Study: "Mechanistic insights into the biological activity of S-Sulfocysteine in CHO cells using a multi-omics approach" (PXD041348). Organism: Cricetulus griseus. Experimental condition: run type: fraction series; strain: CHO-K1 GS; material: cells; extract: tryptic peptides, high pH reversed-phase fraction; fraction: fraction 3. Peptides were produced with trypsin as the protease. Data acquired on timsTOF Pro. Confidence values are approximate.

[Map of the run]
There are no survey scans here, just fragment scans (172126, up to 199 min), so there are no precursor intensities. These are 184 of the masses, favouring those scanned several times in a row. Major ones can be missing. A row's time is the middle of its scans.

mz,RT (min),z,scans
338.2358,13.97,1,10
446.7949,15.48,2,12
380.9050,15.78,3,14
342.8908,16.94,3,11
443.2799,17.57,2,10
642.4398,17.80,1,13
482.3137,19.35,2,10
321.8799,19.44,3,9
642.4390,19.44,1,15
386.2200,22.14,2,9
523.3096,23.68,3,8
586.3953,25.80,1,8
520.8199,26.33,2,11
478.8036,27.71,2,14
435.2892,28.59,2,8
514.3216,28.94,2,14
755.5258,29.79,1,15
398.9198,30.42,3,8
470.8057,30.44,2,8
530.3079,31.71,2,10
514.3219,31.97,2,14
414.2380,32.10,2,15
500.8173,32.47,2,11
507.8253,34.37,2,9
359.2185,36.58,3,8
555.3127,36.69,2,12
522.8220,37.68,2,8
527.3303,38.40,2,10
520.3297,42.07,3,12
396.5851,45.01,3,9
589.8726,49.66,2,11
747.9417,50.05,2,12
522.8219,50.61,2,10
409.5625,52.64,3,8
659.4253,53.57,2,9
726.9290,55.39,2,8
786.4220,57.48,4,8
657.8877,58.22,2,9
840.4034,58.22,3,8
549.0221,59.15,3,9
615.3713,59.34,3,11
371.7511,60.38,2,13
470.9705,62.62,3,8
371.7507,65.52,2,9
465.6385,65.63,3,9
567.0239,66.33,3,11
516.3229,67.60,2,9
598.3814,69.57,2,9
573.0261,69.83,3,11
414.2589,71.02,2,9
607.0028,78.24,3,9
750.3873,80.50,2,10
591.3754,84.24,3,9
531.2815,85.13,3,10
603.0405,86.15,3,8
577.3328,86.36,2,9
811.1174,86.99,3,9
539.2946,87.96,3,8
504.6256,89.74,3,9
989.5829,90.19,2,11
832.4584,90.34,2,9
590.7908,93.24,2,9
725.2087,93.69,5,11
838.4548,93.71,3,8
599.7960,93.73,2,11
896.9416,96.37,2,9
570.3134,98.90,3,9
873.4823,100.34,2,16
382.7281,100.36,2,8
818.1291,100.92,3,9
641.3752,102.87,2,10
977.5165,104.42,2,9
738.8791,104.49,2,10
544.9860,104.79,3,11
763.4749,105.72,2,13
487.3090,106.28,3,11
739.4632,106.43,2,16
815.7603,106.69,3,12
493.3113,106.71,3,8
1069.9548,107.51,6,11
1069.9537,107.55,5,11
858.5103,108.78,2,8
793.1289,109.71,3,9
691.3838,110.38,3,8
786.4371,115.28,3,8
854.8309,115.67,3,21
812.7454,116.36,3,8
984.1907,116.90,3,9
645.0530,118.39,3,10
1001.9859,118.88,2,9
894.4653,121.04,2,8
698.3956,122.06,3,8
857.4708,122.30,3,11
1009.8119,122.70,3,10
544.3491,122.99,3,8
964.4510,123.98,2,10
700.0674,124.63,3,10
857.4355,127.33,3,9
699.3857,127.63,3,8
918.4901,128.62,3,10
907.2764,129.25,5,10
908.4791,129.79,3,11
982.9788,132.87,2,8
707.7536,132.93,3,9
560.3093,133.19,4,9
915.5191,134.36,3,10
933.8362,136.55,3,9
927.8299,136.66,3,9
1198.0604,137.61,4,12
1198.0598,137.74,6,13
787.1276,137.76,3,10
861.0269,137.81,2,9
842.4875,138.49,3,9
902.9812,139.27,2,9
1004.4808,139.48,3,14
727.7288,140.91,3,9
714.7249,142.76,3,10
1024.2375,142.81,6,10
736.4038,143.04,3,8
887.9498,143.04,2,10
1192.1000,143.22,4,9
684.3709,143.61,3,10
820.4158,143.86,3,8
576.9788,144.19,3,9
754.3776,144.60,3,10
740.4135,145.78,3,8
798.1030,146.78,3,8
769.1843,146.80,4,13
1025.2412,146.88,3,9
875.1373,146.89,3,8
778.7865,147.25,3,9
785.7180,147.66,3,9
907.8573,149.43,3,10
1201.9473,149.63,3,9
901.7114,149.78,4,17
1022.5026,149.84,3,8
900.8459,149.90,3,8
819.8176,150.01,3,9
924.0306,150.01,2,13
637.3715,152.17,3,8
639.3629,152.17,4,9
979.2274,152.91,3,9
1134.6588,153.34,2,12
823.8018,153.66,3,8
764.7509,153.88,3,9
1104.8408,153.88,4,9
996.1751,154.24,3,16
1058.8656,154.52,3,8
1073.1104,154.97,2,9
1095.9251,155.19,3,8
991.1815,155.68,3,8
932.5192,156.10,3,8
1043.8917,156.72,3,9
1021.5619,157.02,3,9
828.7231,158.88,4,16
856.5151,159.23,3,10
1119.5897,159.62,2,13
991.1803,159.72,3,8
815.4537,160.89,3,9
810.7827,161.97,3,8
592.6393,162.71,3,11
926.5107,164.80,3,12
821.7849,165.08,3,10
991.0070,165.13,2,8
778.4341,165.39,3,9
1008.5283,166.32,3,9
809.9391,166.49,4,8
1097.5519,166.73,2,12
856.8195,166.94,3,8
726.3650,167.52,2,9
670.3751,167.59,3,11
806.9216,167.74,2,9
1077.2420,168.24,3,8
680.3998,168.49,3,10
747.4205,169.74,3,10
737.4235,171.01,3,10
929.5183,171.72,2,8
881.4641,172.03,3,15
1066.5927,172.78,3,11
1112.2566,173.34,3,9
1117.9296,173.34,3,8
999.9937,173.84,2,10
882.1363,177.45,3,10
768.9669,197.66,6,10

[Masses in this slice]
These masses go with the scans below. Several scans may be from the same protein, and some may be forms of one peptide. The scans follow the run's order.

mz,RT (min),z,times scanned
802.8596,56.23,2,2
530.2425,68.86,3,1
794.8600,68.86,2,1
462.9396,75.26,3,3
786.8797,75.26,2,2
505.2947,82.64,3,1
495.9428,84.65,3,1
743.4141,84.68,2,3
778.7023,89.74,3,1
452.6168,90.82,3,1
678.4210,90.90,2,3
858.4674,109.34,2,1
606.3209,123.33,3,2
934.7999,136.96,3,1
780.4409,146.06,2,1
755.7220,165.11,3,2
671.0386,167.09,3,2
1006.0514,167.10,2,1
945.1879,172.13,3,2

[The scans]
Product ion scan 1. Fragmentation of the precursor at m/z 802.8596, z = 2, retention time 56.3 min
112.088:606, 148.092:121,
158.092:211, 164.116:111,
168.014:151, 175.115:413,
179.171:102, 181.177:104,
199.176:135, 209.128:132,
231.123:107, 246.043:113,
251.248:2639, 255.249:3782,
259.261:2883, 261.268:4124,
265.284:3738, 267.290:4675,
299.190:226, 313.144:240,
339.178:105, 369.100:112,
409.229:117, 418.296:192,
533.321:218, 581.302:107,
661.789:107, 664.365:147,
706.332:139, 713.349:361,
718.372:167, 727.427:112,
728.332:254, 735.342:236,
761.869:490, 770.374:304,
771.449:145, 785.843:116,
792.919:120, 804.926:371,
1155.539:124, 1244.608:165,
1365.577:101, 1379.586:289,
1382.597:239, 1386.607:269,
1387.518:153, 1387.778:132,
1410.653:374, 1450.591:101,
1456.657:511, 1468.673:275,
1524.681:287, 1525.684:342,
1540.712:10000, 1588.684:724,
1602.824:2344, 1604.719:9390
Top candidate: [+304.2071]-IDMSSNNGC[+57.0215]M[+15.9949]R (60%); else [+304.2071]-IDM[+15.9949]SSNNGC[+57.0215]MR (30%)
Peak assignments (first sequence):
112.088:606 R-NH3 immonium, 148.092:121 unknown,
158.092:211 y1-NH3+, 164.116:111 unknown,
168.014:151 unknown, 175.115:413 unknown,
179.171:102 unknown, 181.177:104 unknown,
199.176:135 unknown, 209.128:132 unknown,
231.123:107 unknown, 246.043:113 unknown,
251.248:2639 unknown, 255.249:3782 unknown,
259.261:2883 unknown, 261.268:4124 unknown,
265.284:3738 unknown, 267.290:4675 unknown,
299.190:226 unknown, 313.144:240 unknown,
339.178:105 unknown, 369.100:112 unknown,
409.229:117 unknown, 418.296:192 b1+,
533.321:218 b2+, 581.302:107 unknown,
661.789:107 unknown, 664.365:147 b3+,
706.332:139 unknown, 713.349:361 unknown,
718.372:167 unknown, 727.427:112 unknown,
728.332:254 unknown, 735.342:236 unknown,
761.869:490 unknown, 770.374:304 unknown,
771.449:145 unknown, 785.843:116 unknown,
792.919:120 unknown, 804.926:371 unknown,
1155.539:124 unknown, 1244.608:165 unknown,
1365.577:101 unknown, 1379.586:289 unknown,
1382.597:239 unknown, 1386.607:269 unknown,
1387.518:153 unknown, 1387.778:132 unknown,
1410.653:374 unknown, 1450.591:101 unknown,
1456.657:511 unknown, 1468.673:275 unknown,
1524.681:287 unknown, 1525.684:342 unknown,
1540.712:10000 unknown, 1588.684:724 unknown,
1602.824:2344 unknown, 1604.719:9390 precursor+

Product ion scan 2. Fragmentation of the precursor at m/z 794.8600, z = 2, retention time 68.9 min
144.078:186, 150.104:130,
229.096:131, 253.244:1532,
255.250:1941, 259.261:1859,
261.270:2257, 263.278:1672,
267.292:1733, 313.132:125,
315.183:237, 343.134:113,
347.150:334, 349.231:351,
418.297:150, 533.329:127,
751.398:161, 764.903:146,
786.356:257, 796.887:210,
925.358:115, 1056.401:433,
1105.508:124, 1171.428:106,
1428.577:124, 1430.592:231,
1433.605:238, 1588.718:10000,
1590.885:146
Top candidate: [+304.2071]-IDMSSNNGC[+57.0215]MR (90%)
Peak assignments:
144.078:186 unknown, 150.104:130 unknown,
229.096:131 unknown, 253.244:1532 unknown,
255.250:1941 unknown, 259.261:1859 unknown,
261.270:2257 unknown, 263.278:1672 unknown,
267.292:1733 unknown, 313.132:125 unknown,
315.183:237 unknown, 343.134:113 unknown,
347.150:334 unknown, 349.231:351 unknown,
418.297:150 b1+, 533.329:127 b2+,
751.398:161 b4+, 764.903:146 unknown,
786.356:257 precursor-NH3++, 796.887:210 unknown,
925.358:115 y8+, 1056.401:433 y9+,
1105.508:124 unknown, 1171.428:106 y10+,
1428.577:124 unknown, 1430.592:231 unknown,
1433.605:238 unknown, 1588.718:10000 precursor+,
1590.885:146 unknown

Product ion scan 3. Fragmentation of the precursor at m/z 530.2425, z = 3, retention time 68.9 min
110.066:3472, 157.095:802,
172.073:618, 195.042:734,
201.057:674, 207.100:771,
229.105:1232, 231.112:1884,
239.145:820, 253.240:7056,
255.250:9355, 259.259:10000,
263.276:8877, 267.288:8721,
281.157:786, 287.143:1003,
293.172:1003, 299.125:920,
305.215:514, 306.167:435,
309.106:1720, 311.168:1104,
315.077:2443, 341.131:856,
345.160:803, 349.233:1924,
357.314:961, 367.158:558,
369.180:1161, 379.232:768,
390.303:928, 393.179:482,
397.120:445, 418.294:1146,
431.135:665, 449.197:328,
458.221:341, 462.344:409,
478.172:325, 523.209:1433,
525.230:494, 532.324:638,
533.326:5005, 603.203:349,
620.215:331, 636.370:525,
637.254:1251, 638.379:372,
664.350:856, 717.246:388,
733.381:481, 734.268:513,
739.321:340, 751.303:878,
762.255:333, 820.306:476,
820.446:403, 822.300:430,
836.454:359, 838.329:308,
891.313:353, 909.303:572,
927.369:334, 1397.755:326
Top candidate: [+304.2071]-IDMSSNNGC[+57.0215]MR (90%)
Peak assignments:
110.066:3472 unknown, 157.095:802 unknown,
172.073:618 unknown, 195.042:734 unknown,
201.057:674 unknown, 207.100:771 unknown,
229.105:1232 unknown, 231.112:1884 unknown,
239.145:820 unknown, 253.240:7056 unknown,
255.250:9355 unknown, 259.259:10000 unknown,
263.276:8877 unknown, 267.288:8721 unknown,
281.157:786 unknown, 287.143:1003 unknown,
293.172:1003 unknown, 299.125:920 unknown,
305.215:514 cleaved tag, 306.167:435 unknown,
309.106:1720 unknown, 311.168:1104 unknown,
315.077:2443 unknown, 341.131:856 unknown,
345.160:803 unknown, 349.233:1924 unknown,
357.314:961 unknown, 367.158:558 unknown,
369.180:1161 unknown, 379.232:768 unknown,
390.303:928 a1+, 393.179:482 unknown,
397.120:445 unknown, 418.294:1146 b1+,
431.135:665 unknown, 449.197:328 unknown,
458.221:341 unknown, 462.344:409 unknown,
478.172:325 unknown, 523.209:1433 y4+,
525.230:494 unknown, 532.324:638 unknown,
533.326:5005 b2+, 603.203:349 unknown,
620.215:331 unknown, 636.370:525 a3+,
637.254:1251 y5+, 638.379:372 unknown,
664.350:856 unknown, 717.246:388 unknown,
733.381:481 b4-H2O+, 734.268:513 y6-NH3+,
739.321:340 unknown, 751.303:878 y6+,
762.255:333 unknown, 820.306:476 y7-H2O+,
820.446:403 unknown, 822.300:430 unknown,
836.454:359 unknown, 838.329:308 y7+,
891.313:353 unknown, 909.303:572 unknown,
927.369:334 unknown, 1397.755:326 unknown

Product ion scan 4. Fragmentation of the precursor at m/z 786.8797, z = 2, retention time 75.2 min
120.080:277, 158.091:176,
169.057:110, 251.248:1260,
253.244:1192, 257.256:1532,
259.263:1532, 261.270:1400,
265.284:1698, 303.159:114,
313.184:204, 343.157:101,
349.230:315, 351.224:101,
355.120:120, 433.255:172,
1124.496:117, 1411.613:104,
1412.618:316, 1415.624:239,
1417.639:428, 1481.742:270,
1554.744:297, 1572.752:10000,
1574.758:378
Top candidate: [+304.2071]-GSPFGQSC[+57.0215]C[+57.0215]LR (60%)
Peak assignments:
120.080:277 F immonium, 158.091:176 y1-NH3+,
169.057:110 unknown, 251.248:1260 unknown,
253.244:1192 unknown, 257.256:1532 unknown,
259.263:1532 unknown, 261.270:1400 unknown,
265.284:1698 unknown, 303.159:114 unknown,
313.184:204 unknown, 343.157:101 unknown,
349.230:315 unknown, 351.224:101 unknown,
355.120:120 unknown, 433.255:172 unknown,
1124.496:117 y9+, 1411.613:104 unknown,
1412.618:316 unknown, 1415.624:239 unknown,
1417.639:428 unknown, 1481.742:270 unknown,
1554.744:297 unknown, 1572.752:10000 precursor+,
1574.758:378 unknown

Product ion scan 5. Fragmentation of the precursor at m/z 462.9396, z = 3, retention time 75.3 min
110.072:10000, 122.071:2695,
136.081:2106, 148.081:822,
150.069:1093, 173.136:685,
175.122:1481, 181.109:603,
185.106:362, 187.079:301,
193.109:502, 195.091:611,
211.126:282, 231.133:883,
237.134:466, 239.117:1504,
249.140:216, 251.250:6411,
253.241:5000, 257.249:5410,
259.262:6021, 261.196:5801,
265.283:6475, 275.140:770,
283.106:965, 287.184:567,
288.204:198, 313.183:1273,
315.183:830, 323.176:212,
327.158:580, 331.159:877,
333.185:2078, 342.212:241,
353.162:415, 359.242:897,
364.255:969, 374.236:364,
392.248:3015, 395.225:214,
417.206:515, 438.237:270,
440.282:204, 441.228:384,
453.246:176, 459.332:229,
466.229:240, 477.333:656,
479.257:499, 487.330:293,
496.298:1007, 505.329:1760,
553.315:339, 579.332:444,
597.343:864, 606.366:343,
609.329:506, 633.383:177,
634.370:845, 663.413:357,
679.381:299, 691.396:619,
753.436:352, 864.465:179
Top candidate: [+304.2071]-SIEGVTHALR (99%)
Peak assignments:
110.072:10000 H immonium, 122.071:2695 unknown,
136.081:2106 unknown, 148.081:822 unknown,
150.069:1093 unknown, 173.136:685 unknown,
175.122:1481 y1+, 181.109:603 unknown,
185.106:362 unknown, 187.079:301 unknown,
193.109:502 unknown, 195.091:611 unknown,
211.126:282 unknown, 231.133:883 unknown,
237.134:466 unknown, 239.117:1504 unknown,
249.140:216 unknown, 251.250:6411 unknown,
253.241:5000 unknown, 257.249:5410 unknown,
259.262:6021 unknown, 261.196:5801 unknown,
265.283:6475 unknown, 275.140:770 unknown,
283.106:965 unknown, 287.184:567 unknown,
288.204:198 y2+, 313.183:1273 unknown,
315.183:830 unknown, 323.176:212 unknown,
327.158:580 unknown, 331.159:877 unknown,
333.185:2078 unknown, 342.212:241 y3-NH3+,
353.162:415 unknown, 359.242:897 y3+,
364.255:969 a1+, 374.236:364 unknown,
392.248:3015 b1+, 395.225:214 unknown,
417.206:515 unknown, 438.237:270 unknown,
440.282:204 unknown, 441.228:384 unknown,
453.246:176 unknown, 459.332:229 unknown,
466.229:240 unknown, 477.333:656 a2+,
479.257:499 unknown, 487.330:293 unknown,
496.298:1007 y4+, 505.329:1760 b2+,
553.315:339 unknown, 579.332:444 y5-H2O+,
597.343:864 y5+, 606.366:343 unknown,
609.329:506 unknown, 633.383:177 unknown,
634.370:845 b3+, 663.413:357 unknown,
679.381:299 y6-NH3+, 691.396:619 b4+,
753.436:352 y7+, 864.465:179 y8-H2O+

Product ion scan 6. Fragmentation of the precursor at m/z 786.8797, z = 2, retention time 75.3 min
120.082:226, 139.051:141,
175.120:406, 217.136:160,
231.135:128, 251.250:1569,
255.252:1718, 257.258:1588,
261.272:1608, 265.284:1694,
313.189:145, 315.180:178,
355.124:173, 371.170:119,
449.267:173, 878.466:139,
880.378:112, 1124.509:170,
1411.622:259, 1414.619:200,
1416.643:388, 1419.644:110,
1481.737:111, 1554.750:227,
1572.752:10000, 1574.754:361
Top candidate: [+304.2071]-GSPFGQSC[+57.0215]C[+57.0215]LR (90%)
Peak assignments:
120.082:226 F immonium, 139.051:141 unknown,
175.120:406 y1+, 217.136:160 unknown,
231.135:128 unknown, 251.250:1569 unknown,
255.252:1718 unknown, 257.258:1588 unknown,
261.272:1608 unknown, 265.284:1694 unknown,
313.189:145 unknown, 315.180:178 unknown,
355.124:173 unknown, 371.170:119 unknown,
449.267:173 b2+, 878.466:139 b6+,
880.378:112 y7+, 1124.509:170 y9+,
1411.622:259 unknown, 1414.619:200 unknown,
1416.643:388 unknown, 1419.644:110 unknown,
1481.737:111 unknown, 1554.750:227 unknown,
1572.752:10000 precursor+, 1574.754:361 unknown

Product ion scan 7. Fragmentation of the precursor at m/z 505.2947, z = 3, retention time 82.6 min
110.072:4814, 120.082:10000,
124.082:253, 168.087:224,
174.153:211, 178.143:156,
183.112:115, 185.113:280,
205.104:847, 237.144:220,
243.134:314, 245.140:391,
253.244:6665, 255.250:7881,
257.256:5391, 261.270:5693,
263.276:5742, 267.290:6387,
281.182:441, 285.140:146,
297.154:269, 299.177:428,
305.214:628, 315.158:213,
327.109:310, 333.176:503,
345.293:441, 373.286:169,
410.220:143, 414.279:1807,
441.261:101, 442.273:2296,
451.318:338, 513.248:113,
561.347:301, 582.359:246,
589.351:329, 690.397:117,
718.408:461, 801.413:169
Top candidate: [+304.2071]-HFETIMK[+304.2071] (75%)
Peak assignments:
110.072:4814 H immonium, 120.082:10000 F immonium,
124.082:253 unknown, 168.087:224 unknown,
174.153:211 unknown, 178.143:156 unknown,
183.112:115 unknown, 185.113:280 unknown,
205.104:847 unknown, 237.144:220 unknown,
243.134:314 unknown, 245.140:391 unknown,
253.244:6665 unknown, 255.250:7881 unknown,
257.256:5391 unknown, 261.270:5693 unknown,
263.276:5742 unknown, 267.290:6387 unknown,
281.182:441 unknown, 285.140:146 unknown,
297.154:269 unknown, 299.177:428 unknown,
305.214:628 cleaved tag, 315.158:213 unknown,
327.109:310 unknown, 333.176:503 unknown,
345.293:441 unknown, 373.286:169 unknown,
410.220:143 b4++, 414.279:1807 a1+,
441.261:101 unknown, 442.273:2296 b1+,
451.318:338 y1+, 513.248:113 unknown,
561.347:301 a2+, 582.359:246 y2+,
589.351:329 unknown, 690.397:117 a3+,
718.408:461 unknown, 801.413:169 b4-H2O+

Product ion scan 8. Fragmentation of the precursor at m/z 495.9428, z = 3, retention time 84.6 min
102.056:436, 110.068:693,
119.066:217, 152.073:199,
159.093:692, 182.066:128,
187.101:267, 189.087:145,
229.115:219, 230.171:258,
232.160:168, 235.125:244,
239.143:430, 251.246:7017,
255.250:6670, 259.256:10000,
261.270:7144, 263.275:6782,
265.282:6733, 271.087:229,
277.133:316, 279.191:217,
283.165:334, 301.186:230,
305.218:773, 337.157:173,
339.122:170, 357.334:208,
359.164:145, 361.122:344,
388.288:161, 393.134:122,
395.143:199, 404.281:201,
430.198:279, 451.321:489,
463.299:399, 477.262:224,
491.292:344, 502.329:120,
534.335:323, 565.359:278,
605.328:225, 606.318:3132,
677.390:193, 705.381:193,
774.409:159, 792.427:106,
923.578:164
Top candidate: [+304.2071]-WDVSENK[+304.2071] (90%)
Peak assignments:
102.056:436 E immonium, 110.068:693 unknown,
119.066:217 unknown, 152.073:199 unknown,
159.093:692 W immonium, 182.066:128 unknown,
187.101:267 unknown, 189.087:145 unknown,
229.115:219 unknown, 230.171:258 unknown,
232.160:168 unknown, 235.125:244 unknown,
239.143:430 unknown, 251.246:7017 unknown,
255.250:6670 unknown, 259.256:10000 unknown,
261.270:7144 unknown, 263.275:6782 unknown,
265.282:6733 unknown, 271.087:229 unknown,
277.133:316 unknown, 279.191:217 unknown,
283.165:334 unknown, 301.186:230 unknown,
305.218:773 unknown, 337.157:173 unknown,
339.122:170 unknown, 357.334:208 unknown,
359.164:145 unknown, 361.122:344 unknown,
388.288:161 unknown, 393.134:122 unknown,
395.143:199 unknown, 404.281:201 unknown,
430.198:279 unknown, 451.321:489 y1+,
463.299:399 a1+, 477.262:224 unknown,
491.292:344 b1+, 502.329:120 unknown,
534.335:323 unknown, 565.359:278 y2+,
605.328:225 unknown, 606.318:3132 b2+,
677.390:193 a3+, 705.381:193 b3+,
774.409:159 b4-H2O+, 792.427:106 b4+,
923.578:164 unknown

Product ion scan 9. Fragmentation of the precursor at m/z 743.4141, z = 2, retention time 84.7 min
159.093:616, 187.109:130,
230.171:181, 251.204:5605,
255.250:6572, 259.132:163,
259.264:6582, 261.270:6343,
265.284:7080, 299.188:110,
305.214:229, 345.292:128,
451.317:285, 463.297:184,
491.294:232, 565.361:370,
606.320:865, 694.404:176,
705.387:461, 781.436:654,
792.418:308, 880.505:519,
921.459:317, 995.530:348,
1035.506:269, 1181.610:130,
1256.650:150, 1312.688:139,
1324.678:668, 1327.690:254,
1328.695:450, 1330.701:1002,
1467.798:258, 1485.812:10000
The same neutral mass as scan 8, in a different charge state and at about the same time. Recurring here: scan 8's b1+, b2+, b3+, b4+, y1+ and y2+.
Top candidate: [+304.2071]-WDVSENK[+304.2071] (90%)
Peak assignments:
159.093:616 W immonium, 187.109:130 unknown,
230.171:181 unknown, 251.204:5605 unknown,
255.250:6572 unknown, 259.132:163 unknown,
259.264:6582 unknown, 261.270:6343 unknown,
265.284:7080 unknown, 299.188:110 unknown,
305.214:229 cleaved tag, 345.292:128 unknown,
451.317:285 y1+, 463.297:184 a1+,
491.294:232 b1+, 565.361:370 y2+,
606.320:865 b2+, 694.404:176 y3+,
705.387:461 b3+, 781.436:654 y4+,
792.418:308 b4+, 880.505:519 y5+,
921.459:317 b5+, 995.530:348 y6+,
1035.506:269 b6+, 1181.610:130 unknown,
1256.650:150 unknown, 1312.688:139 unknown,
1324.678:668 unknown, 1327.690:254 unknown,
1328.695:450 unknown, 1330.701:1002 unknown,
1467.798:258 unknown, 1485.812:10000 precursor+

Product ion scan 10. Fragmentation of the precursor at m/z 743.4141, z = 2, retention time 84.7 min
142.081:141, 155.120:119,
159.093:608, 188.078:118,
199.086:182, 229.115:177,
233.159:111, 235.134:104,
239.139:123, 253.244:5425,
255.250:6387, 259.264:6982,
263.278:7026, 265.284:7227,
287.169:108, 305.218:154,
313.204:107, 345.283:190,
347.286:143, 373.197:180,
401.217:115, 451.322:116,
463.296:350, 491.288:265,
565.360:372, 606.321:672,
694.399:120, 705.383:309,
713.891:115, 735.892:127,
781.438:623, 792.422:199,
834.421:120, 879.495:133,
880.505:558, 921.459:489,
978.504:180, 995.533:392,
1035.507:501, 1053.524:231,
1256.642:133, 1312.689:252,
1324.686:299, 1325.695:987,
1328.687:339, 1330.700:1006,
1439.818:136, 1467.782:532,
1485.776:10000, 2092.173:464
The same precursor as scan 9 and at about the same time. Shared peaks include that scan's b5+, b6+, y1+, y2+, y3+, y4+, y5+ and y6+.
Top candidate: [+304.2071]-WDVSENK[+304.2071] (90%)
Peak assignments:
142.081:141 unknown, 155.120:119 unknown,
159.093:608 W immonium, 188.078:118 unknown,
199.086:182 unknown, 229.115:177 unknown,
233.159:111 unknown, 235.134:104 unknown,
239.139:123 unknown, 253.244:5425 unknown,
255.250:6387 unknown, 259.264:6982 unknown,
263.278:7026 unknown, 265.284:7227 unknown,
287.169:108 unknown, 305.218:154 unknown,
313.204:107 unknown, 345.283:190 unknown,
347.286:143 unknown, 373.197:180 unknown,
401.217:115 unknown, 451.322:116 y1+,
463.296:350 a1+, 491.288:265 b1+,
565.360:372 y2+, 606.321:672 b2+,
694.399:120 y3+, 705.383:309 b3+,
713.891:115 unknown, 735.892:127 unknown,
781.438:623 y4+, 792.422:199 b4+,
834.421:120 unknown, 879.495:133 unknown,
880.505:558 y5+, 921.459:489 b5+,
978.504:180 y6-NH3+, 995.533:392 y6+,
1035.507:501 b6+, 1053.524:231 unknown,
1256.642:133 unknown, 1312.689:252 unknown,
1324.686:299 unknown, 1325.695:987 unknown,
1328.687:339 unknown, 1330.700:1006 unknown,
1439.818:136 unknown, 1467.782:532 unknown,
1485.776:10000 unknown, 2092.173:464 unknown

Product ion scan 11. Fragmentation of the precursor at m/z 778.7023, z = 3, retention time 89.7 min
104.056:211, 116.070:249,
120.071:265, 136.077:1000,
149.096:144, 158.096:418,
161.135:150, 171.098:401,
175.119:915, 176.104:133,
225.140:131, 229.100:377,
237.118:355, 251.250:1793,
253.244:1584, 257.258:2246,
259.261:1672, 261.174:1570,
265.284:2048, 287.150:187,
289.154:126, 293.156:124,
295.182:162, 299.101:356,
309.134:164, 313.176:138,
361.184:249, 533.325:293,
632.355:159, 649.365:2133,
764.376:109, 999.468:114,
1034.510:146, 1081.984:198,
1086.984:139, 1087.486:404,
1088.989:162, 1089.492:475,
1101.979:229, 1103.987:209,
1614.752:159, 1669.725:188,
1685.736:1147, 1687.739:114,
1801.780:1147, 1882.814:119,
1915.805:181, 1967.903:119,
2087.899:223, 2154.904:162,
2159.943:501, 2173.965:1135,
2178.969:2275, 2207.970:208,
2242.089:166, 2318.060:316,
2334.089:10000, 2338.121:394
Top candidate: [+304.2071]-IDMSSNNGC[+57.0215]MRDPTLYR (60%)
Peak assignments:
104.056:211 unknown, 116.070:249 unknown,
120.071:265 unknown, 136.077:1000 Y immonium,
149.096:144 unknown, 158.096:418 unknown,
161.135:150 unknown, 171.098:401 unknown,
175.119:915 y1+, 176.104:133 unknown,
225.140:131 unknown, 229.100:377 unknown,
237.118:355 unknown, 251.250:1793 unknown,
253.244:1584 unknown, 257.258:2246 unknown,
259.261:1672 unknown, 261.174:1570 unknown,
265.284:2048 unknown, 287.150:187 unknown,
289.154:126 unknown, 293.156:124 unknown,
295.182:162 unknown, 299.101:356 unknown,
309.134:164 unknown, 313.176:138 unknown,
361.184:249 unknown, 533.325:293 b2+,
632.355:159 unknown, 649.365:2133 y5+,
764.376:109 unknown, 999.468:114 unknown,
1034.510:146 y8-NH3+, 1081.984:198 unknown,
1086.984:139 unknown, 1087.486:404 unknown,
1088.989:162 unknown, 1089.492:475 unknown,
1101.979:229 unknown, 1103.987:209 unknown,
1614.752:159 unknown, 1669.725:188 unknown,
1685.736:1147 b12+, 1687.739:114 unknown,
1801.780:1147 y15+, 1882.814:119 unknown,
1915.805:181 unknown, 1967.903:119 unknown,
2087.899:223 unknown, 2154.904:162 unknown,
2159.943:501 unknown, 2173.965:1135 unknown,
2178.969:2275 unknown, 2207.970:208 unknown,
2242.089:166 unknown, 2318.060:316 unknown,
2334.089:10000 precursor+, 2338.121:394 unknown

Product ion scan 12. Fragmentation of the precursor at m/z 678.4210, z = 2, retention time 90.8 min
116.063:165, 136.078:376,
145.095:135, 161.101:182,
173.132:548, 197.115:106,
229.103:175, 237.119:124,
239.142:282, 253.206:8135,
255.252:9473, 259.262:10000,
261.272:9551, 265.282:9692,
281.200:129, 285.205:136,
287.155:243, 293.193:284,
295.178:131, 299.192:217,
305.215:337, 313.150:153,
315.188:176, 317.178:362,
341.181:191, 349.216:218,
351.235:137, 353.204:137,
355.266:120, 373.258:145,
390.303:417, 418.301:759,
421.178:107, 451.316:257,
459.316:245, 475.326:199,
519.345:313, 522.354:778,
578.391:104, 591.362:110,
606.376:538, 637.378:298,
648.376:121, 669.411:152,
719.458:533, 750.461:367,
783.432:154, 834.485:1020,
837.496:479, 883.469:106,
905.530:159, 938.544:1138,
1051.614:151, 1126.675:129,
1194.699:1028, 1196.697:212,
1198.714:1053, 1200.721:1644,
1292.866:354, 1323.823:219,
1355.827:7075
Top candidate: [+304.2071]-ITSLDAK[+304.2071] (90%)
Peak assignments:
116.063:165 unknown, 136.078:376 unknown,
145.095:135 unknown, 161.101:182 unknown,
173.132:548 unknown, 197.115:106 unknown,
229.103:175 unknown, 237.119:124 unknown,
239.142:282 unknown, 253.206:8135 unknown,
255.252:9473 unknown, 259.262:10000 unknown,
261.272:9551 unknown, 265.282:9692 unknown,
281.200:129 unknown, 285.205:136 unknown,
287.155:243 unknown, 293.193:284 unknown,
295.178:131 unknown, 299.192:217 unknown,
305.215:337 cleaved tag, 313.150:153 unknown,
315.188:176 unknown, 317.178:362 unknown,
341.181:191 unknown, 349.216:218 unknown,
351.235:137 unknown, 353.204:137 unknown,
355.266:120 unknown, 373.258:145 unknown,
390.303:417 a1+, 418.301:759 b1+,
421.178:107 unknown, 451.316:257 y1+,
459.316:245 unknown, 475.326:199 unknown,
519.345:313 b2+, 522.354:778 y2+,
578.391:104 unknown, 591.362:110 unknown,
606.376:538 b3+, 637.378:298 y3+,
648.376:121 unknown, 669.411:152 precursor-H2O++,
719.458:533 b4+, 750.461:367 y4+,
783.432:154 unknown, 834.485:1020 b5+,
837.496:479 y5+, 883.469:106 unknown,
905.530:159 b6+, 938.544:1138 y6+,
1051.614:151 unknown, 1126.675:129 unknown,
1194.699:1028 unknown, 1196.697:212 unknown,
1198.714:1053 unknown, 1200.721:1644 unknown,
1292.866:354 unknown, 1323.823:219 unknown,
1355.827:7075 precursor+

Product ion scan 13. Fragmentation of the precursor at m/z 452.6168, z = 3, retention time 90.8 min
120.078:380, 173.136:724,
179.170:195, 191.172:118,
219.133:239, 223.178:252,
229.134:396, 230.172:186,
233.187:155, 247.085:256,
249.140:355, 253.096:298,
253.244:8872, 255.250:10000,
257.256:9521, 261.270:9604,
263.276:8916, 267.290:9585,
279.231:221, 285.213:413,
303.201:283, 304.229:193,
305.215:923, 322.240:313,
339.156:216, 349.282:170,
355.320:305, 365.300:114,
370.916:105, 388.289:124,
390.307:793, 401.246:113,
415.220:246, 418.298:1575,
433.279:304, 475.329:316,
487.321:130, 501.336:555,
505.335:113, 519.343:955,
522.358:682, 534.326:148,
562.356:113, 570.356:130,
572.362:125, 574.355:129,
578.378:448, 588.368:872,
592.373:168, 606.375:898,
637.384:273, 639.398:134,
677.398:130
Same neutral mass as scan 12, at another charge and at about the same time. The peaks in common include that scan's b1+, b2+, b3+, y2+ and y3+.
Top candidate: [+304.2071]-ITSLDAK[+304.2071] (90%)
Peak assignments:
120.078:380 unknown, 173.136:724 unknown,
179.170:195 unknown, 191.172:118 unknown,
219.133:239 unknown, 223.178:252 unknown,
229.134:396 unknown, 230.172:186 unknown,
233.187:155 unknown, 247.085:256 unknown,
249.140:355 unknown, 253.096:298 unknown,
253.244:8872 unknown, 255.250:10000 unknown,
257.256:9521 unknown, 261.270:9604 unknown,
263.276:8916 unknown, 267.290:9585 unknown,
279.231:221 unknown, 285.213:413 unknown,
303.201:283 unknown, 304.229:193 unknown,
305.215:923 cleaved tag, 322.240:313 unknown,
339.156:216 unknown, 349.282:170 unknown,
355.320:305 unknown, 365.300:114 unknown,
370.916:105 unknown, 388.289:124 unknown,
390.307:793 a1+, 401.246:113 unknown,
415.220:246 unknown, 418.298:1575 b1+,
433.279:304 unknown, 475.329:316 unknown,
487.321:130 unknown, 501.336:555 b2-H2O+,
505.335:113 y2-NH3+, 519.343:955 b2+,
522.358:682 y2+, 534.326:148 unknown,
562.356:113 unknown, 570.356:130 unknown,
572.362:125 unknown, 574.355:129 unknown,
578.378:448 a3+, 588.368:872 b3-H2O+,
592.373:168 unknown, 606.375:898 b3+,
637.384:273 y3+, 639.398:134 unknown,
677.398:130 unknown

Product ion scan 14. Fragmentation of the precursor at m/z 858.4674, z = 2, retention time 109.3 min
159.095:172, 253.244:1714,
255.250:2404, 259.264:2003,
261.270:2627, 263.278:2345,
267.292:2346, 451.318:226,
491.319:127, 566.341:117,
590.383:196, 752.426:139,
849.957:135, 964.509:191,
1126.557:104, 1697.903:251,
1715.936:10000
Top candidate: [+304.2071]-SVVNMEWDK[+304.2071] (90%)
Peak assignments:
159.095:172 unknown, 253.244:1714 unknown,
255.250:2404 unknown, 259.264:2003 unknown,
261.270:2627 unknown, 263.278:2345 unknown,
267.292:2346 unknown, 451.318:226 y1+,
491.319:127 b2+, 566.341:117 y2+,
590.383:196 b3+, 752.426:139 y3+,
849.957:135 precursor-NH3++, 964.509:191 b6+,
1126.557:104 y6+, 1697.903:251 unknown,
1715.936:10000 precursor+

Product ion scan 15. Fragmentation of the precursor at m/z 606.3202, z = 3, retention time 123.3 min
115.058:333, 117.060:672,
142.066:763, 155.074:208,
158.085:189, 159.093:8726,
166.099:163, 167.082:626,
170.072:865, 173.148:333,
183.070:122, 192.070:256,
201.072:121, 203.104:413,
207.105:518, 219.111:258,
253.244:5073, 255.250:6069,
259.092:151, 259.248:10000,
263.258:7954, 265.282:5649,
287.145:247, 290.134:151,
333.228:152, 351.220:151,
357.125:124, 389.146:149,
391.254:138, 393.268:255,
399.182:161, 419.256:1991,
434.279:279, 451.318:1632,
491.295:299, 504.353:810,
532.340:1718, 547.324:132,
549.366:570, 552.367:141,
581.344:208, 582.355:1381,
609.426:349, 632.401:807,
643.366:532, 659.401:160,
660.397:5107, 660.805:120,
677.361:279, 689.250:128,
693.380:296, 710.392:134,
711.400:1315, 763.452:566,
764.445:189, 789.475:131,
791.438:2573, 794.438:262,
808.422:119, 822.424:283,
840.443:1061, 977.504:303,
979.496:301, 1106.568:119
Top candidate: [+304.2071]-NLQMWEEMK[+304.2071] (99%)
Peak assignments:
115.058:333 unknown, 117.060:672 unknown,
142.066:763 unknown, 155.074:208 unknown,
158.085:189 unknown, 159.093:8726 W immonium,
166.099:163 unknown, 167.082:626 unknown,
170.072:865 unknown, 173.148:333 unknown,
183.070:122 unknown, 192.070:256 unknown,
201.072:121 unknown, 203.104:413 unknown,
207.105:518 unknown, 219.111:258 unknown,
253.244:5073 unknown, 255.250:6069 unknown,
259.092:151 unknown, 259.248:10000 unknown,
263.258:7954 unknown, 265.282:5649 unknown,
287.145:247 unknown, 290.134:151 unknown,
333.228:152 unknown, 351.220:151 unknown,
357.125:124 unknown, 389.146:149 unknown,
391.254:138 unknown, 393.268:255 unknown,
399.182:161 unknown, 419.256:1991 b1+,
434.279:279 unknown, 451.318:1632 y1+,
491.295:299 unknown, 504.353:810 unknown,
532.340:1718 b2+, 547.324:132 unknown,
549.366:570 unknown, 552.367:141 unknown,
581.344:208 unknown, 582.355:1381 y2+,
609.426:349 unknown, 632.401:807 a3+,
643.366:532 b3-NH3+, 659.401:160 unknown,
660.397:5107 b3+, 660.805:120 unknown,
677.361:279 unknown, 689.250:128 unknown,
693.380:296 unknown, 710.392:134 unknown,
711.400:1315 y3+, 763.452:566 unknown,
764.445:189 unknown, 789.475:131 unknown,
791.438:2573 b4+, 794.438:262 unknown,
808.422:119 unknown, 822.424:283 y4-H2O+,
840.443:1061 y4+, 977.504:303 unknown,
979.496:301 unknown, 1106.568:119 b6+

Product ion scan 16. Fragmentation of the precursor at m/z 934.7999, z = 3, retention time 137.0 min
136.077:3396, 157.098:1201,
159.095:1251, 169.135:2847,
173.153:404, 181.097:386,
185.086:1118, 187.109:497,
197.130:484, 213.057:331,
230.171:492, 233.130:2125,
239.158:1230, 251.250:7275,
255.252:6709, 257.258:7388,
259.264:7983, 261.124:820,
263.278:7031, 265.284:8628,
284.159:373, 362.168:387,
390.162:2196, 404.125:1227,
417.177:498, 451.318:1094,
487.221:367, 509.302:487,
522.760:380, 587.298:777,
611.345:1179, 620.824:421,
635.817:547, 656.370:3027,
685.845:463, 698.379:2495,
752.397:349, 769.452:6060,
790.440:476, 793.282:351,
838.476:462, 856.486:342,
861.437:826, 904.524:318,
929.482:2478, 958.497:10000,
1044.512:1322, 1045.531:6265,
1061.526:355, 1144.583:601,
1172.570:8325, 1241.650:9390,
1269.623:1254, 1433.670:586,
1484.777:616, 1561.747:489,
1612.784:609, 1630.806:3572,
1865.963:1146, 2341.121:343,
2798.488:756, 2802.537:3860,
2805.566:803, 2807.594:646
Top candidate: [+304.2071]-GFFIC[+57.0215]DQPYEPVSPYSC[+57.0215]K[+304.2071] (99%)
Peak assignments:
136.077:3396 Y immonium, 157.098:1201 unknown,
159.095:1251 unknown, 169.135:2847 unknown,
173.153:404 unknown, 181.097:386 unknown,
185.086:1118 unknown, 187.109:497 internal-VS,
197.130:484 unknown, 213.057:331 unknown,
230.171:492 unknown, 233.130:2125 unknown,
239.158:1230 unknown, 251.250:7275 unknown,
255.252:6709 unknown, 257.258:7388 unknown,
259.264:7983 unknown, 261.124:820 internal-PY,
263.278:7031 unknown, 265.284:8628 unknown,
284.159:373 internal-PVS, 362.168:387 unknown,
390.162:2196 internal-PYE, 404.125:1227 internal-C[+57.0215]DQ,
417.177:498 unknown, 451.318:1094 y1+,
487.221:367 unknown, 509.302:487 b2+,
522.760:380 unknown, 587.298:777 unknown,
611.345:1179 y2+, 620.824:421 unknown,
635.817:547 unknown, 656.370:3027 b3+,
685.845:463 y9++, 698.379:2495 y3+,
752.397:349 unknown, 769.452:6060 b4+,
790.440:476 unknown, 793.282:351 unknown,
838.476:462 unknown, 856.486:342 unknown,
861.437:826 y4+, 904.524:318 unknown,
929.482:2478 b5+, 958.497:10000 y5+,
1044.512:1322 b6+, 1045.531:6265 y6+,
1061.526:355 unknown, 1144.583:601 y7+,
1172.570:8325 b7+, 1241.650:9390 y8+,
1269.623:1254 b8+, 1433.670:586 unknown,
1484.777:616 unknown, 1561.747:489 unknown,
1612.784:609 y11-H2O+, 1630.806:3572 y11+,
1865.963:1146 unknown, 2341.121:343 unknown,
2798.488:756 unknown, 2802.537:3860 unknown,
2805.566:803 unknown, 2807.594:646 unknown

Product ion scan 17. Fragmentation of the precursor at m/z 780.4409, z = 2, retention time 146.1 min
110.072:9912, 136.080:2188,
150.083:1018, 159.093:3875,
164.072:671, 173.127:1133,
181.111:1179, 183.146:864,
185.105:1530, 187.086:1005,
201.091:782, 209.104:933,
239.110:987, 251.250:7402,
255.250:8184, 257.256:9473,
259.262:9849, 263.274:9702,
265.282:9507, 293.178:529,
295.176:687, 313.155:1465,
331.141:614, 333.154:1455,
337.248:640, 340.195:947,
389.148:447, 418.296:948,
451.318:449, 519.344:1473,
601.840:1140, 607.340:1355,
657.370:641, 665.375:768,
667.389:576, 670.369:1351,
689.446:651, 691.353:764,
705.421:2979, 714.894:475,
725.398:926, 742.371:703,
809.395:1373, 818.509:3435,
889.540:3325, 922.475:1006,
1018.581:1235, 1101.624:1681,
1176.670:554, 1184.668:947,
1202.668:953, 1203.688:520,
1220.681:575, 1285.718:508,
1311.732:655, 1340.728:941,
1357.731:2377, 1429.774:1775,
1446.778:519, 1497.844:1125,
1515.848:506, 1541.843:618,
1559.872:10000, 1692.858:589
Top candidate: [+304.2071]-ITWLAETTHAL (99%)
Peak assignments:
110.072:9912 H immonium, 136.080:2188 unknown,
150.083:1018 unknown, 159.093:3875 W immonium,
164.072:671 unknown, 173.127:1133 unknown,
181.111:1179 unknown, 183.146:864 unknown,
185.105:1530 unknown, 187.086:1005 unknown,
201.091:782 unknown, 209.104:933 unknown,
239.110:987 unknown, 251.250:7402 unknown,
255.250:8184 unknown, 257.256:9473 unknown,
259.262:9849 unknown, 263.274:9702 unknown,
265.282:9507 unknown, 293.178:529 unknown,
295.176:687 unknown, 313.155:1465 unknown,
331.141:614 unknown, 333.154:1455 unknown,
337.248:640 unknown, 340.195:947 y3+,
389.148:447 unknown, 418.296:948 b1+,
451.318:449 unknown, 519.344:1473 b2+,
601.840:1140 unknown, 607.340:1355 unknown,
657.370:641 unknown, 665.375:768 unknown,
667.389:576 unknown, 670.369:1351 b9-H2O++,
689.446:651 unknown, 691.353:764 unknown,
705.421:2979 b3+, 714.894:475 b10++,
725.398:926 unknown, 742.371:703 y7+,
809.395:1373 unknown, 818.509:3435 b4+,
889.540:3325 b5+, 922.475:1006 unknown,
1018.581:1235 b6+, 1101.624:1681 b7-H2O+,
1176.670:554 unknown, 1184.668:947 unknown,
1202.668:953 b8-H2O+, 1203.688:520 unknown,
1220.681:575 b8+, 1285.718:508 unknown,
1311.732:655 unknown, 1340.728:941 unknown,
1357.731:2377 b9+, 1429.774:1775 unknown,
1446.778:519 unknown, 1497.844:1125 unknown,
1515.848:506 unknown, 1541.843:618 unknown,
1559.872:10000 precursor+, 1692.858:589 unknown

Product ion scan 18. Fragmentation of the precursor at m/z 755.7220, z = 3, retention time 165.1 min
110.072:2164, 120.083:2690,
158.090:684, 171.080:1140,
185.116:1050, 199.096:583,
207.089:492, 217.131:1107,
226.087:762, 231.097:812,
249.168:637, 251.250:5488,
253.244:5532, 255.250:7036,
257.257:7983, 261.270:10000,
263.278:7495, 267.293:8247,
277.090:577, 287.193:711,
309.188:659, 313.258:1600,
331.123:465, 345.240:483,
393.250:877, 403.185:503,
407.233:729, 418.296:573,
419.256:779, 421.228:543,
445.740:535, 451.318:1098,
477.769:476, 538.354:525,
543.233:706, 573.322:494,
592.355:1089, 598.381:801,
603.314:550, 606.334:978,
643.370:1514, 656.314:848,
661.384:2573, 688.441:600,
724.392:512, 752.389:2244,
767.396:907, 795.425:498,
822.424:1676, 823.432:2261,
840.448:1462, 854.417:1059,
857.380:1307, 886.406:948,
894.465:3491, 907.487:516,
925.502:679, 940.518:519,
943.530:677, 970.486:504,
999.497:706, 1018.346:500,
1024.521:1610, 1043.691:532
Top candidate: [+304.2071]-LSSC[+57.0215]AALTSALTELNHC[+57.0215]L (85%)
Peak assignments:
110.072:2164 H immonium, 120.083:2690 unknown,
158.090:684 unknown, 171.080:1140 unknown,
185.116:1050 unknown, 199.096:583 unknown,
207.089:492 unknown, 217.131:1107 unknown,
226.087:762 unknown, 231.097:812 unknown,
249.168:637 unknown, 251.250:5488 unknown,
253.244:5532 unknown, 255.250:7036 unknown,
257.257:7983 unknown, 261.270:10000 unknown,
263.278:7495 unknown, 267.293:8247 unknown,
277.090:577 unknown, 287.193:711 unknown,
309.188:659 unknown, 313.258:1600 unknown,
331.123:465 unknown, 345.240:483 unknown,
393.250:877 unknown, 403.185:503 unknown,
407.233:729 unknown, 418.296:573 b1+,
419.256:779 unknown, 421.228:543 unknown,
445.740:535 unknown, 451.318:1098 unknown,
477.769:476 unknown, 538.354:525 unknown,
543.233:706 y4+, 573.322:494 unknown,
592.355:1089 b3+, 598.381:801 unknown,
603.314:550 unknown, 606.334:978 unknown,
643.370:1514 unknown, 656.314:848 y5+,
661.384:2573 unknown, 688.441:600 unknown,
724.392:512 a4+, 752.389:2244 b4+,
767.396:907 unknown, 795.425:498 unknown,
822.424:1676 unknown, 823.432:2261 b5+,
840.448:1462 unknown, 854.417:1059 unknown,
857.380:1307 unknown, 886.406:948 y7+,
894.465:3491 b6+, 907.487:516 unknown,
925.502:679 unknown, 940.518:519 unknown,
943.530:677 unknown, 970.486:504 unknown,
999.497:706 y8+, 1018.346:500 unknown,
1024.521:1610 unknown, 1043.691:532 unknown

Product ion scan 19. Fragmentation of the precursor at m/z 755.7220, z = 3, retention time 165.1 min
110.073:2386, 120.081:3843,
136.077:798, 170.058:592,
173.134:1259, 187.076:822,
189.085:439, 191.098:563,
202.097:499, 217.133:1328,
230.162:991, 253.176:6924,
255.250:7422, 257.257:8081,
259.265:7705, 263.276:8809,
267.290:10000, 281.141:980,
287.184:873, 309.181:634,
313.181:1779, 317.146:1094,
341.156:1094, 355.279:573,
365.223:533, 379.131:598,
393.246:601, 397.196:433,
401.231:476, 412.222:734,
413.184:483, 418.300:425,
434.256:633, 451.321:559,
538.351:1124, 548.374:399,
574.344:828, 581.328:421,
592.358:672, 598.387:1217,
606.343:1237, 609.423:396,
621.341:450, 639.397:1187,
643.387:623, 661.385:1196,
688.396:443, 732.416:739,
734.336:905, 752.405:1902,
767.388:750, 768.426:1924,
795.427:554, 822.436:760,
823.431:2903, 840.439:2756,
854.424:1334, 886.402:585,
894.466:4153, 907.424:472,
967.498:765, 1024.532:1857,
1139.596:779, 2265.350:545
The same precursor as scan 18 and at about the same time. Recurring here: that scan's b1+, b3+, b4+, b5+, b6+ and y7+.
Top candidate: [+304.2071]-LSSC[+57.0215]AALTSALTELNHC[+57.0215]L (65%)
Peak assignments:
110.073:2386 H immonium, 120.081:3843 unknown,
136.077:798 unknown, 170.058:592 unknown,
173.134:1259 unknown, 187.076:822 unknown,
189.085:439 unknown, 191.098:563 unknown,
202.097:499 unknown, 217.133:1328 unknown,
230.162:991 unknown, 253.176:6924 unknown,
255.250:7422 unknown, 257.257:8081 unknown,
259.265:7705 unknown, 263.276:8809 unknown,
267.290:10000 unknown, 281.141:980 unknown,
287.184:873 unknown, 309.181:634 unknown,
313.181:1779 unknown, 317.146:1094 unknown,
341.156:1094 unknown, 355.279:573 unknown,
365.223:533 unknown, 379.131:598 unknown,
393.246:601 unknown, 397.196:433 unknown,
401.231:476 unknown, 412.222:734 unknown,
413.184:483 unknown, 418.300:425 b1+,
434.256:633 unknown, 451.321:559 unknown,
538.351:1124 unknown, 548.374:399 unknown,
574.344:828 b3-H2O+, 581.328:421 unknown,
592.358:672 b3+, 598.387:1217 unknown,
606.343:1237 unknown, 609.423:396 unknown,
621.341:450 unknown, 639.397:1187 unknown,
643.387:623 unknown, 661.385:1196 unknown,
688.396:443 unknown, 732.416:739 unknown,
734.336:905 unknown, 752.405:1902 b4+,
767.388:750 unknown, 768.426:1924 unknown,
795.427:554 unknown, 822.436:760 unknown,
823.431:2903 b5+, 840.439:2756 unknown,
854.424:1334 unknown, 886.402:585 y7+,
894.466:4153 b6+, 907.424:472 unknown,
967.498:765 unknown, 1024.532:1857 unknown,
1139.596:779 unknown, 2265.350:545 unknown

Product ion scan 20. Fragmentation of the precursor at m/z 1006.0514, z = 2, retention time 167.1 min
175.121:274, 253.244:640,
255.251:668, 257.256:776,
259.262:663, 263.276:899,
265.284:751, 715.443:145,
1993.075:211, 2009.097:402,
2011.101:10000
Top candidate: [+304.2071]-VSEDVVFTDINSILR (60%)
Peak assignments:
175.121:274 y1+, 253.244:640 unknown,
255.251:668 unknown, 257.256:776 unknown,
259.262:663 unknown, 263.276:899 unknown,
265.284:751 unknown, 715.443:145 y6+,
1993.075:211 unknown, 2009.097:402 unknown,
2011.101:10000 precursor+

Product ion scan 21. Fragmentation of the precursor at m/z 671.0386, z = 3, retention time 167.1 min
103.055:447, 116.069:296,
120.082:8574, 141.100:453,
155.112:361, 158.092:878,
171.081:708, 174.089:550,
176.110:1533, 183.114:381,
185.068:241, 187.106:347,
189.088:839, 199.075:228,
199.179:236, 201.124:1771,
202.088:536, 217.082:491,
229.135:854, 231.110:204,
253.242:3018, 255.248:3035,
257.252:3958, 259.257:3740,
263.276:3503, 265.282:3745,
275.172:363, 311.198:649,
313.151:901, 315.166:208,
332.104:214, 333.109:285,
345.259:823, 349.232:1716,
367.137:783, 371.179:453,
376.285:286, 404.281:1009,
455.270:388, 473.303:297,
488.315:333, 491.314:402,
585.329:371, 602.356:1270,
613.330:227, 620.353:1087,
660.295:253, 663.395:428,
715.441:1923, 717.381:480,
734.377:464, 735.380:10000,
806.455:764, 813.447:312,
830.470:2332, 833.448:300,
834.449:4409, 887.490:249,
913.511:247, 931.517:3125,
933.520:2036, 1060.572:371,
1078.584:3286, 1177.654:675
Top candidate: [+304.2071]-VSEDVVFTDINSILR (99%)
Peak assignments:
103.055:447 unknown, 116.069:296 unknown,
120.082:8574 F immonium, 141.100:453 unknown,
155.112:361 unknown, 158.092:878 y1-NH3+,
171.081:708 unknown, 174.089:550 unknown,
176.110:1533 unknown, 183.114:381 internal-SI-H2O,
185.068:241 unknown, 187.106:347 unknown,
189.088:839 internal-SE-CO, 199.075:228 unknown,
199.179:236 unknown, 201.124:1771 internal-SI,
202.088:536 unknown, 217.082:491 internal-SE,
229.135:854 unknown, 231.110:204 unknown,
253.242:3018 unknown, 255.248:3035 unknown,
257.252:3958 unknown, 259.257:3740 unknown,
263.276:3503 unknown, 265.282:3745 unknown,
275.172:363 unknown, 311.198:649 unknown,
313.151:901 unknown, 315.166:208 internal-INS,
332.104:214 unknown, 333.109:285 unknown,
345.259:823 unknown, 349.232:1716 unknown,
367.137:783 unknown, 371.179:453 unknown,
376.285:286 a1+, 404.281:1009 b1+,
455.270:388 unknown, 473.303:297 b2-H2O+,
488.315:333 y4+, 491.314:402 b2+,
585.329:371 y5-NH3+, 602.356:1270 y5+,
613.330:227 unknown, 620.353:1087 b3+,
660.295:253 unknown, 663.395:428 unknown,
715.441:1923 y6+, 717.381:480 unknown,
734.377:464 unknown, 735.380:10000 b4+,
806.455:764 a5+, 813.447:312 y7-NH3+,
830.470:2332 y7+, 833.448:300 unknown,
834.449:4409 b5+, 887.490:249 unknown,
913.511:247 y8-H2O+, 931.517:3125 y8+,
933.520:2036 b6+, 1060.572:371 y9-H2O+,
1078.584:3286 y9+, 1177.654:675 y10+

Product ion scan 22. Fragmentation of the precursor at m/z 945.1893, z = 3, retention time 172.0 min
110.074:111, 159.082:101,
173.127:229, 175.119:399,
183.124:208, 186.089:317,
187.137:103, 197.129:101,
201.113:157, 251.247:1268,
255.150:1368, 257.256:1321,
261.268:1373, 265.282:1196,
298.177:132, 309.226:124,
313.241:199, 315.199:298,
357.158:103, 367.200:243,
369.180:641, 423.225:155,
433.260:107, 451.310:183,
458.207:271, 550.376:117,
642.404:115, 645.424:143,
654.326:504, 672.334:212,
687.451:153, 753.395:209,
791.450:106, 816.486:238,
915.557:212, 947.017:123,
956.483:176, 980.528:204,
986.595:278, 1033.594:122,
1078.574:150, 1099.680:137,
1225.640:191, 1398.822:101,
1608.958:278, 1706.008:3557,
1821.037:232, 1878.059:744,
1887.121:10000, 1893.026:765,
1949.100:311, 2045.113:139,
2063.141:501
Top candidate: [+42.0106]-AALC[+57.0215]LTVNAGDPPLDALLAVEHVK[+304.2071] (99%)
Peak assignments:
110.074:111 unknown, 159.082:101 unknown,
173.127:229 unknown, 175.119:399 unknown,
183.124:208 unknown, 186.089:317 unknown,
187.137:103 unknown, 197.129:101 unknown,
201.113:157 unknown, 251.247:1268 unknown,
255.150:1368 unknown, 257.256:1321 unknown,
261.268:1373 unknown, 265.282:1196 unknown,
298.177:132 b3+, 309.226:124 unknown,
313.241:199 unknown, 315.199:298 unknown,
357.158:103 unknown, 367.200:243 unknown,
369.180:641 unknown, 423.225:155 internal-DPPL,
433.260:107 unknown, 451.310:183 unknown,
458.207:271 b4+, 550.376:117 unknown,
642.404:115 y9++, 645.424:143 unknown,
654.326:504 b6-H2O+, 672.334:212 b6+,
687.451:153 y3+, 753.395:209 b7-H2O+,
791.450:106 unknown, 816.486:238 y4+,
915.557:212 y5+, 947.017:123 unknown,
956.483:176 b9+, 980.528:204 unknown,
986.595:278 y6+, 1033.594:122 unknown,
1078.574:150 unknown, 1099.680:137 y7+,
1225.640:191 unknown, 1398.822:101 y10+,
1608.958:278 y12+, 1706.008:3557 y13+,
1821.037:232 y14+, 1878.059:744 y15+,
1887.121:10000 unknown, 1893.026:765 unknown,
1949.100:311 y16+, 2045.113:139 y17-H2O+,
2063.141:501 y17+

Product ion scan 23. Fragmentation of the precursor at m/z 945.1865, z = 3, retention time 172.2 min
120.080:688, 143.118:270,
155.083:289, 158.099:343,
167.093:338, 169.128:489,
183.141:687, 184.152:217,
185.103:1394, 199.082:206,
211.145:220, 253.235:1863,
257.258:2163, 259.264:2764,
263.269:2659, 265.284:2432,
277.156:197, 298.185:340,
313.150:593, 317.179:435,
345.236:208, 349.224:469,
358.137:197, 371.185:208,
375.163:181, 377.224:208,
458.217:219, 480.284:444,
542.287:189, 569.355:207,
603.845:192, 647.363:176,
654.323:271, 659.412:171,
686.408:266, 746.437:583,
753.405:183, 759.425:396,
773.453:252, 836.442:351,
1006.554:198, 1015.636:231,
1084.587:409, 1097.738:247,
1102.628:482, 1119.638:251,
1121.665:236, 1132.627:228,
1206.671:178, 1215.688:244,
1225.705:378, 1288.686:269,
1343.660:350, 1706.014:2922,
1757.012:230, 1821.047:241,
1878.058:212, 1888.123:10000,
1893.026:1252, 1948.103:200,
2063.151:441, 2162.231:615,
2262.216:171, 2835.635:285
The same precursor as scan 22 and at about the same time. Recurring here: scan 22's y13+, y14+, y15+ and y17+.
Top candidate: [+42.0106]-AALC[+57.0215]LTVNAGDPPLDALLAVEHVK[+304.2071] (60%)
Peak assignments:
120.080:688 unknown, 143.118:270 unknown,
155.083:289 unknown, 158.099:343 unknown,
167.093:338 unknown, 169.128:489 unknown,
183.141:687 unknown, 184.152:217 unknown,
185.103:1394 unknown, 199.082:206 unknown,
211.145:220 unknown, 253.235:1863 unknown,
257.258:2163 unknown, 259.264:2764 unknown,
263.269:2659 unknown, 265.284:2432 unknown,
277.156:197 unknown, 298.185:340 unknown,
313.150:593 unknown, 317.179:435 unknown,
345.236:208 unknown, 349.224:469 unknown,
358.137:197 unknown, 371.185:208 unknown,
375.163:181 unknown, 377.224:208 unknown,
458.217:219 unknown, 480.284:444 unknown,
542.287:189 unknown, 569.355:207 unknown,
603.845:192 unknown, 647.363:176 unknown,
654.323:271 b6-H2O+, 659.412:171 unknown,
686.408:266 unknown, 746.437:583 unknown,
753.405:183 b7-H2O+, 759.425:396 unknown,
773.453:252 unknown, 836.442:351 unknown,
1006.554:198 unknown, 1015.636:231 unknown,
1084.587:409 unknown, 1097.738:247 unknown,
1102.628:482 unknown, 1119.638:251 unknown,
1121.665:236 unknown, 1132.627:228 unknown,
1206.671:178 unknown, 1215.688:244 unknown,
1225.705:378 unknown, 1288.686:269 unknown,
1343.660:350 unknown, 1706.014:2922 y13+,
1757.012:230 unknown, 1821.047:241 y14+,
1878.058:212 y15+, 1888.123:10000 unknown,
1893.026:1252 unknown, 1948.103:200 unknown,
2063.151:441 y17+, 2162.231:615 y18+,
2262.216:171 unknown, 2835.635:285 unknown

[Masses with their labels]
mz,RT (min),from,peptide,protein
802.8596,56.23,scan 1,[+304.2071]-IDMSSNNGC[+57.0215]M[+15.9949]R (site uncertain),EPRS1
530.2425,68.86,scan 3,[+304.2071]-IDMSSNNGC[+57.0215]MR,EPRS1
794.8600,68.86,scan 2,[+304.2071]-IDMSSNNGC[+57.0215]MR,EPRS1
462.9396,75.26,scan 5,[+304.2071]-SIEGVTHALR,EPRS1
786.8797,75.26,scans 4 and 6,[+304.2071]-GSPFGQSC[+57.0215]C[+57.0215]LR,EPRS1
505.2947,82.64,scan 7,[+304.2071]-HFETIMK[+304.2071] (uncertain),"EPRS1, if the peptide is right"
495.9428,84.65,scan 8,[+304.2071]-WDVSENK[+304.2071],EPRS1
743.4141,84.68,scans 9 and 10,[+304.2071]-WDVSENK[+304.2071],EPRS1
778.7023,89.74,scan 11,[+304.2071]-IDMSSNNGC[+57.0215]MRDPTLYR (uncertain),"EPRS1, if the peptide is right"
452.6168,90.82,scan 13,[+304.2071]-ITSLDAK[+304.2071],EPRS1
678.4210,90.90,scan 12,[+304.2071]-ITSLDAK[+304.2071],EPRS1
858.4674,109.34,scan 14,[+304.2071]-SVVNMEWDK[+304.2071],EPRS1
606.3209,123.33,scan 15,[+304.2071]-NLQMWEEMK[+304.2071],EPRS1
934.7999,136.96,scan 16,[+304.2071]-GFFIC[+57.0215]DQPYEPVSPYSC[+57.0215]K[+304.2071],EPRS1
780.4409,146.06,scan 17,[+304.2071]-ITWLAETTHAL,EPRS1
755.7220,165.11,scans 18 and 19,[+304.2071]-LSSC[+57.0215]AALTSALTELNHC[+57.0215]L,EPRS1
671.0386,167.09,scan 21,[+304.2071]-VSEDVVFTDINSILR,EPRS1
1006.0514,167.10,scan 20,[+304.2071]-VSEDVVFTDINSILR (uncertain),"EPRS1, if the peptide is right"
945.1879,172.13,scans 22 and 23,[+42.0106]-AALC[+57.0215]LTVNAGDPPLDALLAVEHVK[+304.2071],EPRS1

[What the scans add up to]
- Scans 1, 2, 3, 5, 6, 8, 9, 10, 12, 13, 14, 15, 16, 17, 18, 21 and 22: 12 peptides of Bifunctional glutamate/proline--tRNA ligase (EPRS1, Q7SIA2). These scans cover residues 2-25, 42-56, 89-106, 167-173, 319-327, 329-339, 342-352, 386-395, 483-491, 587-593, 607-617 and 676-693 of its 1511 residues. Scans 4, 7, 11, 19, 20 and 23 may belong here too.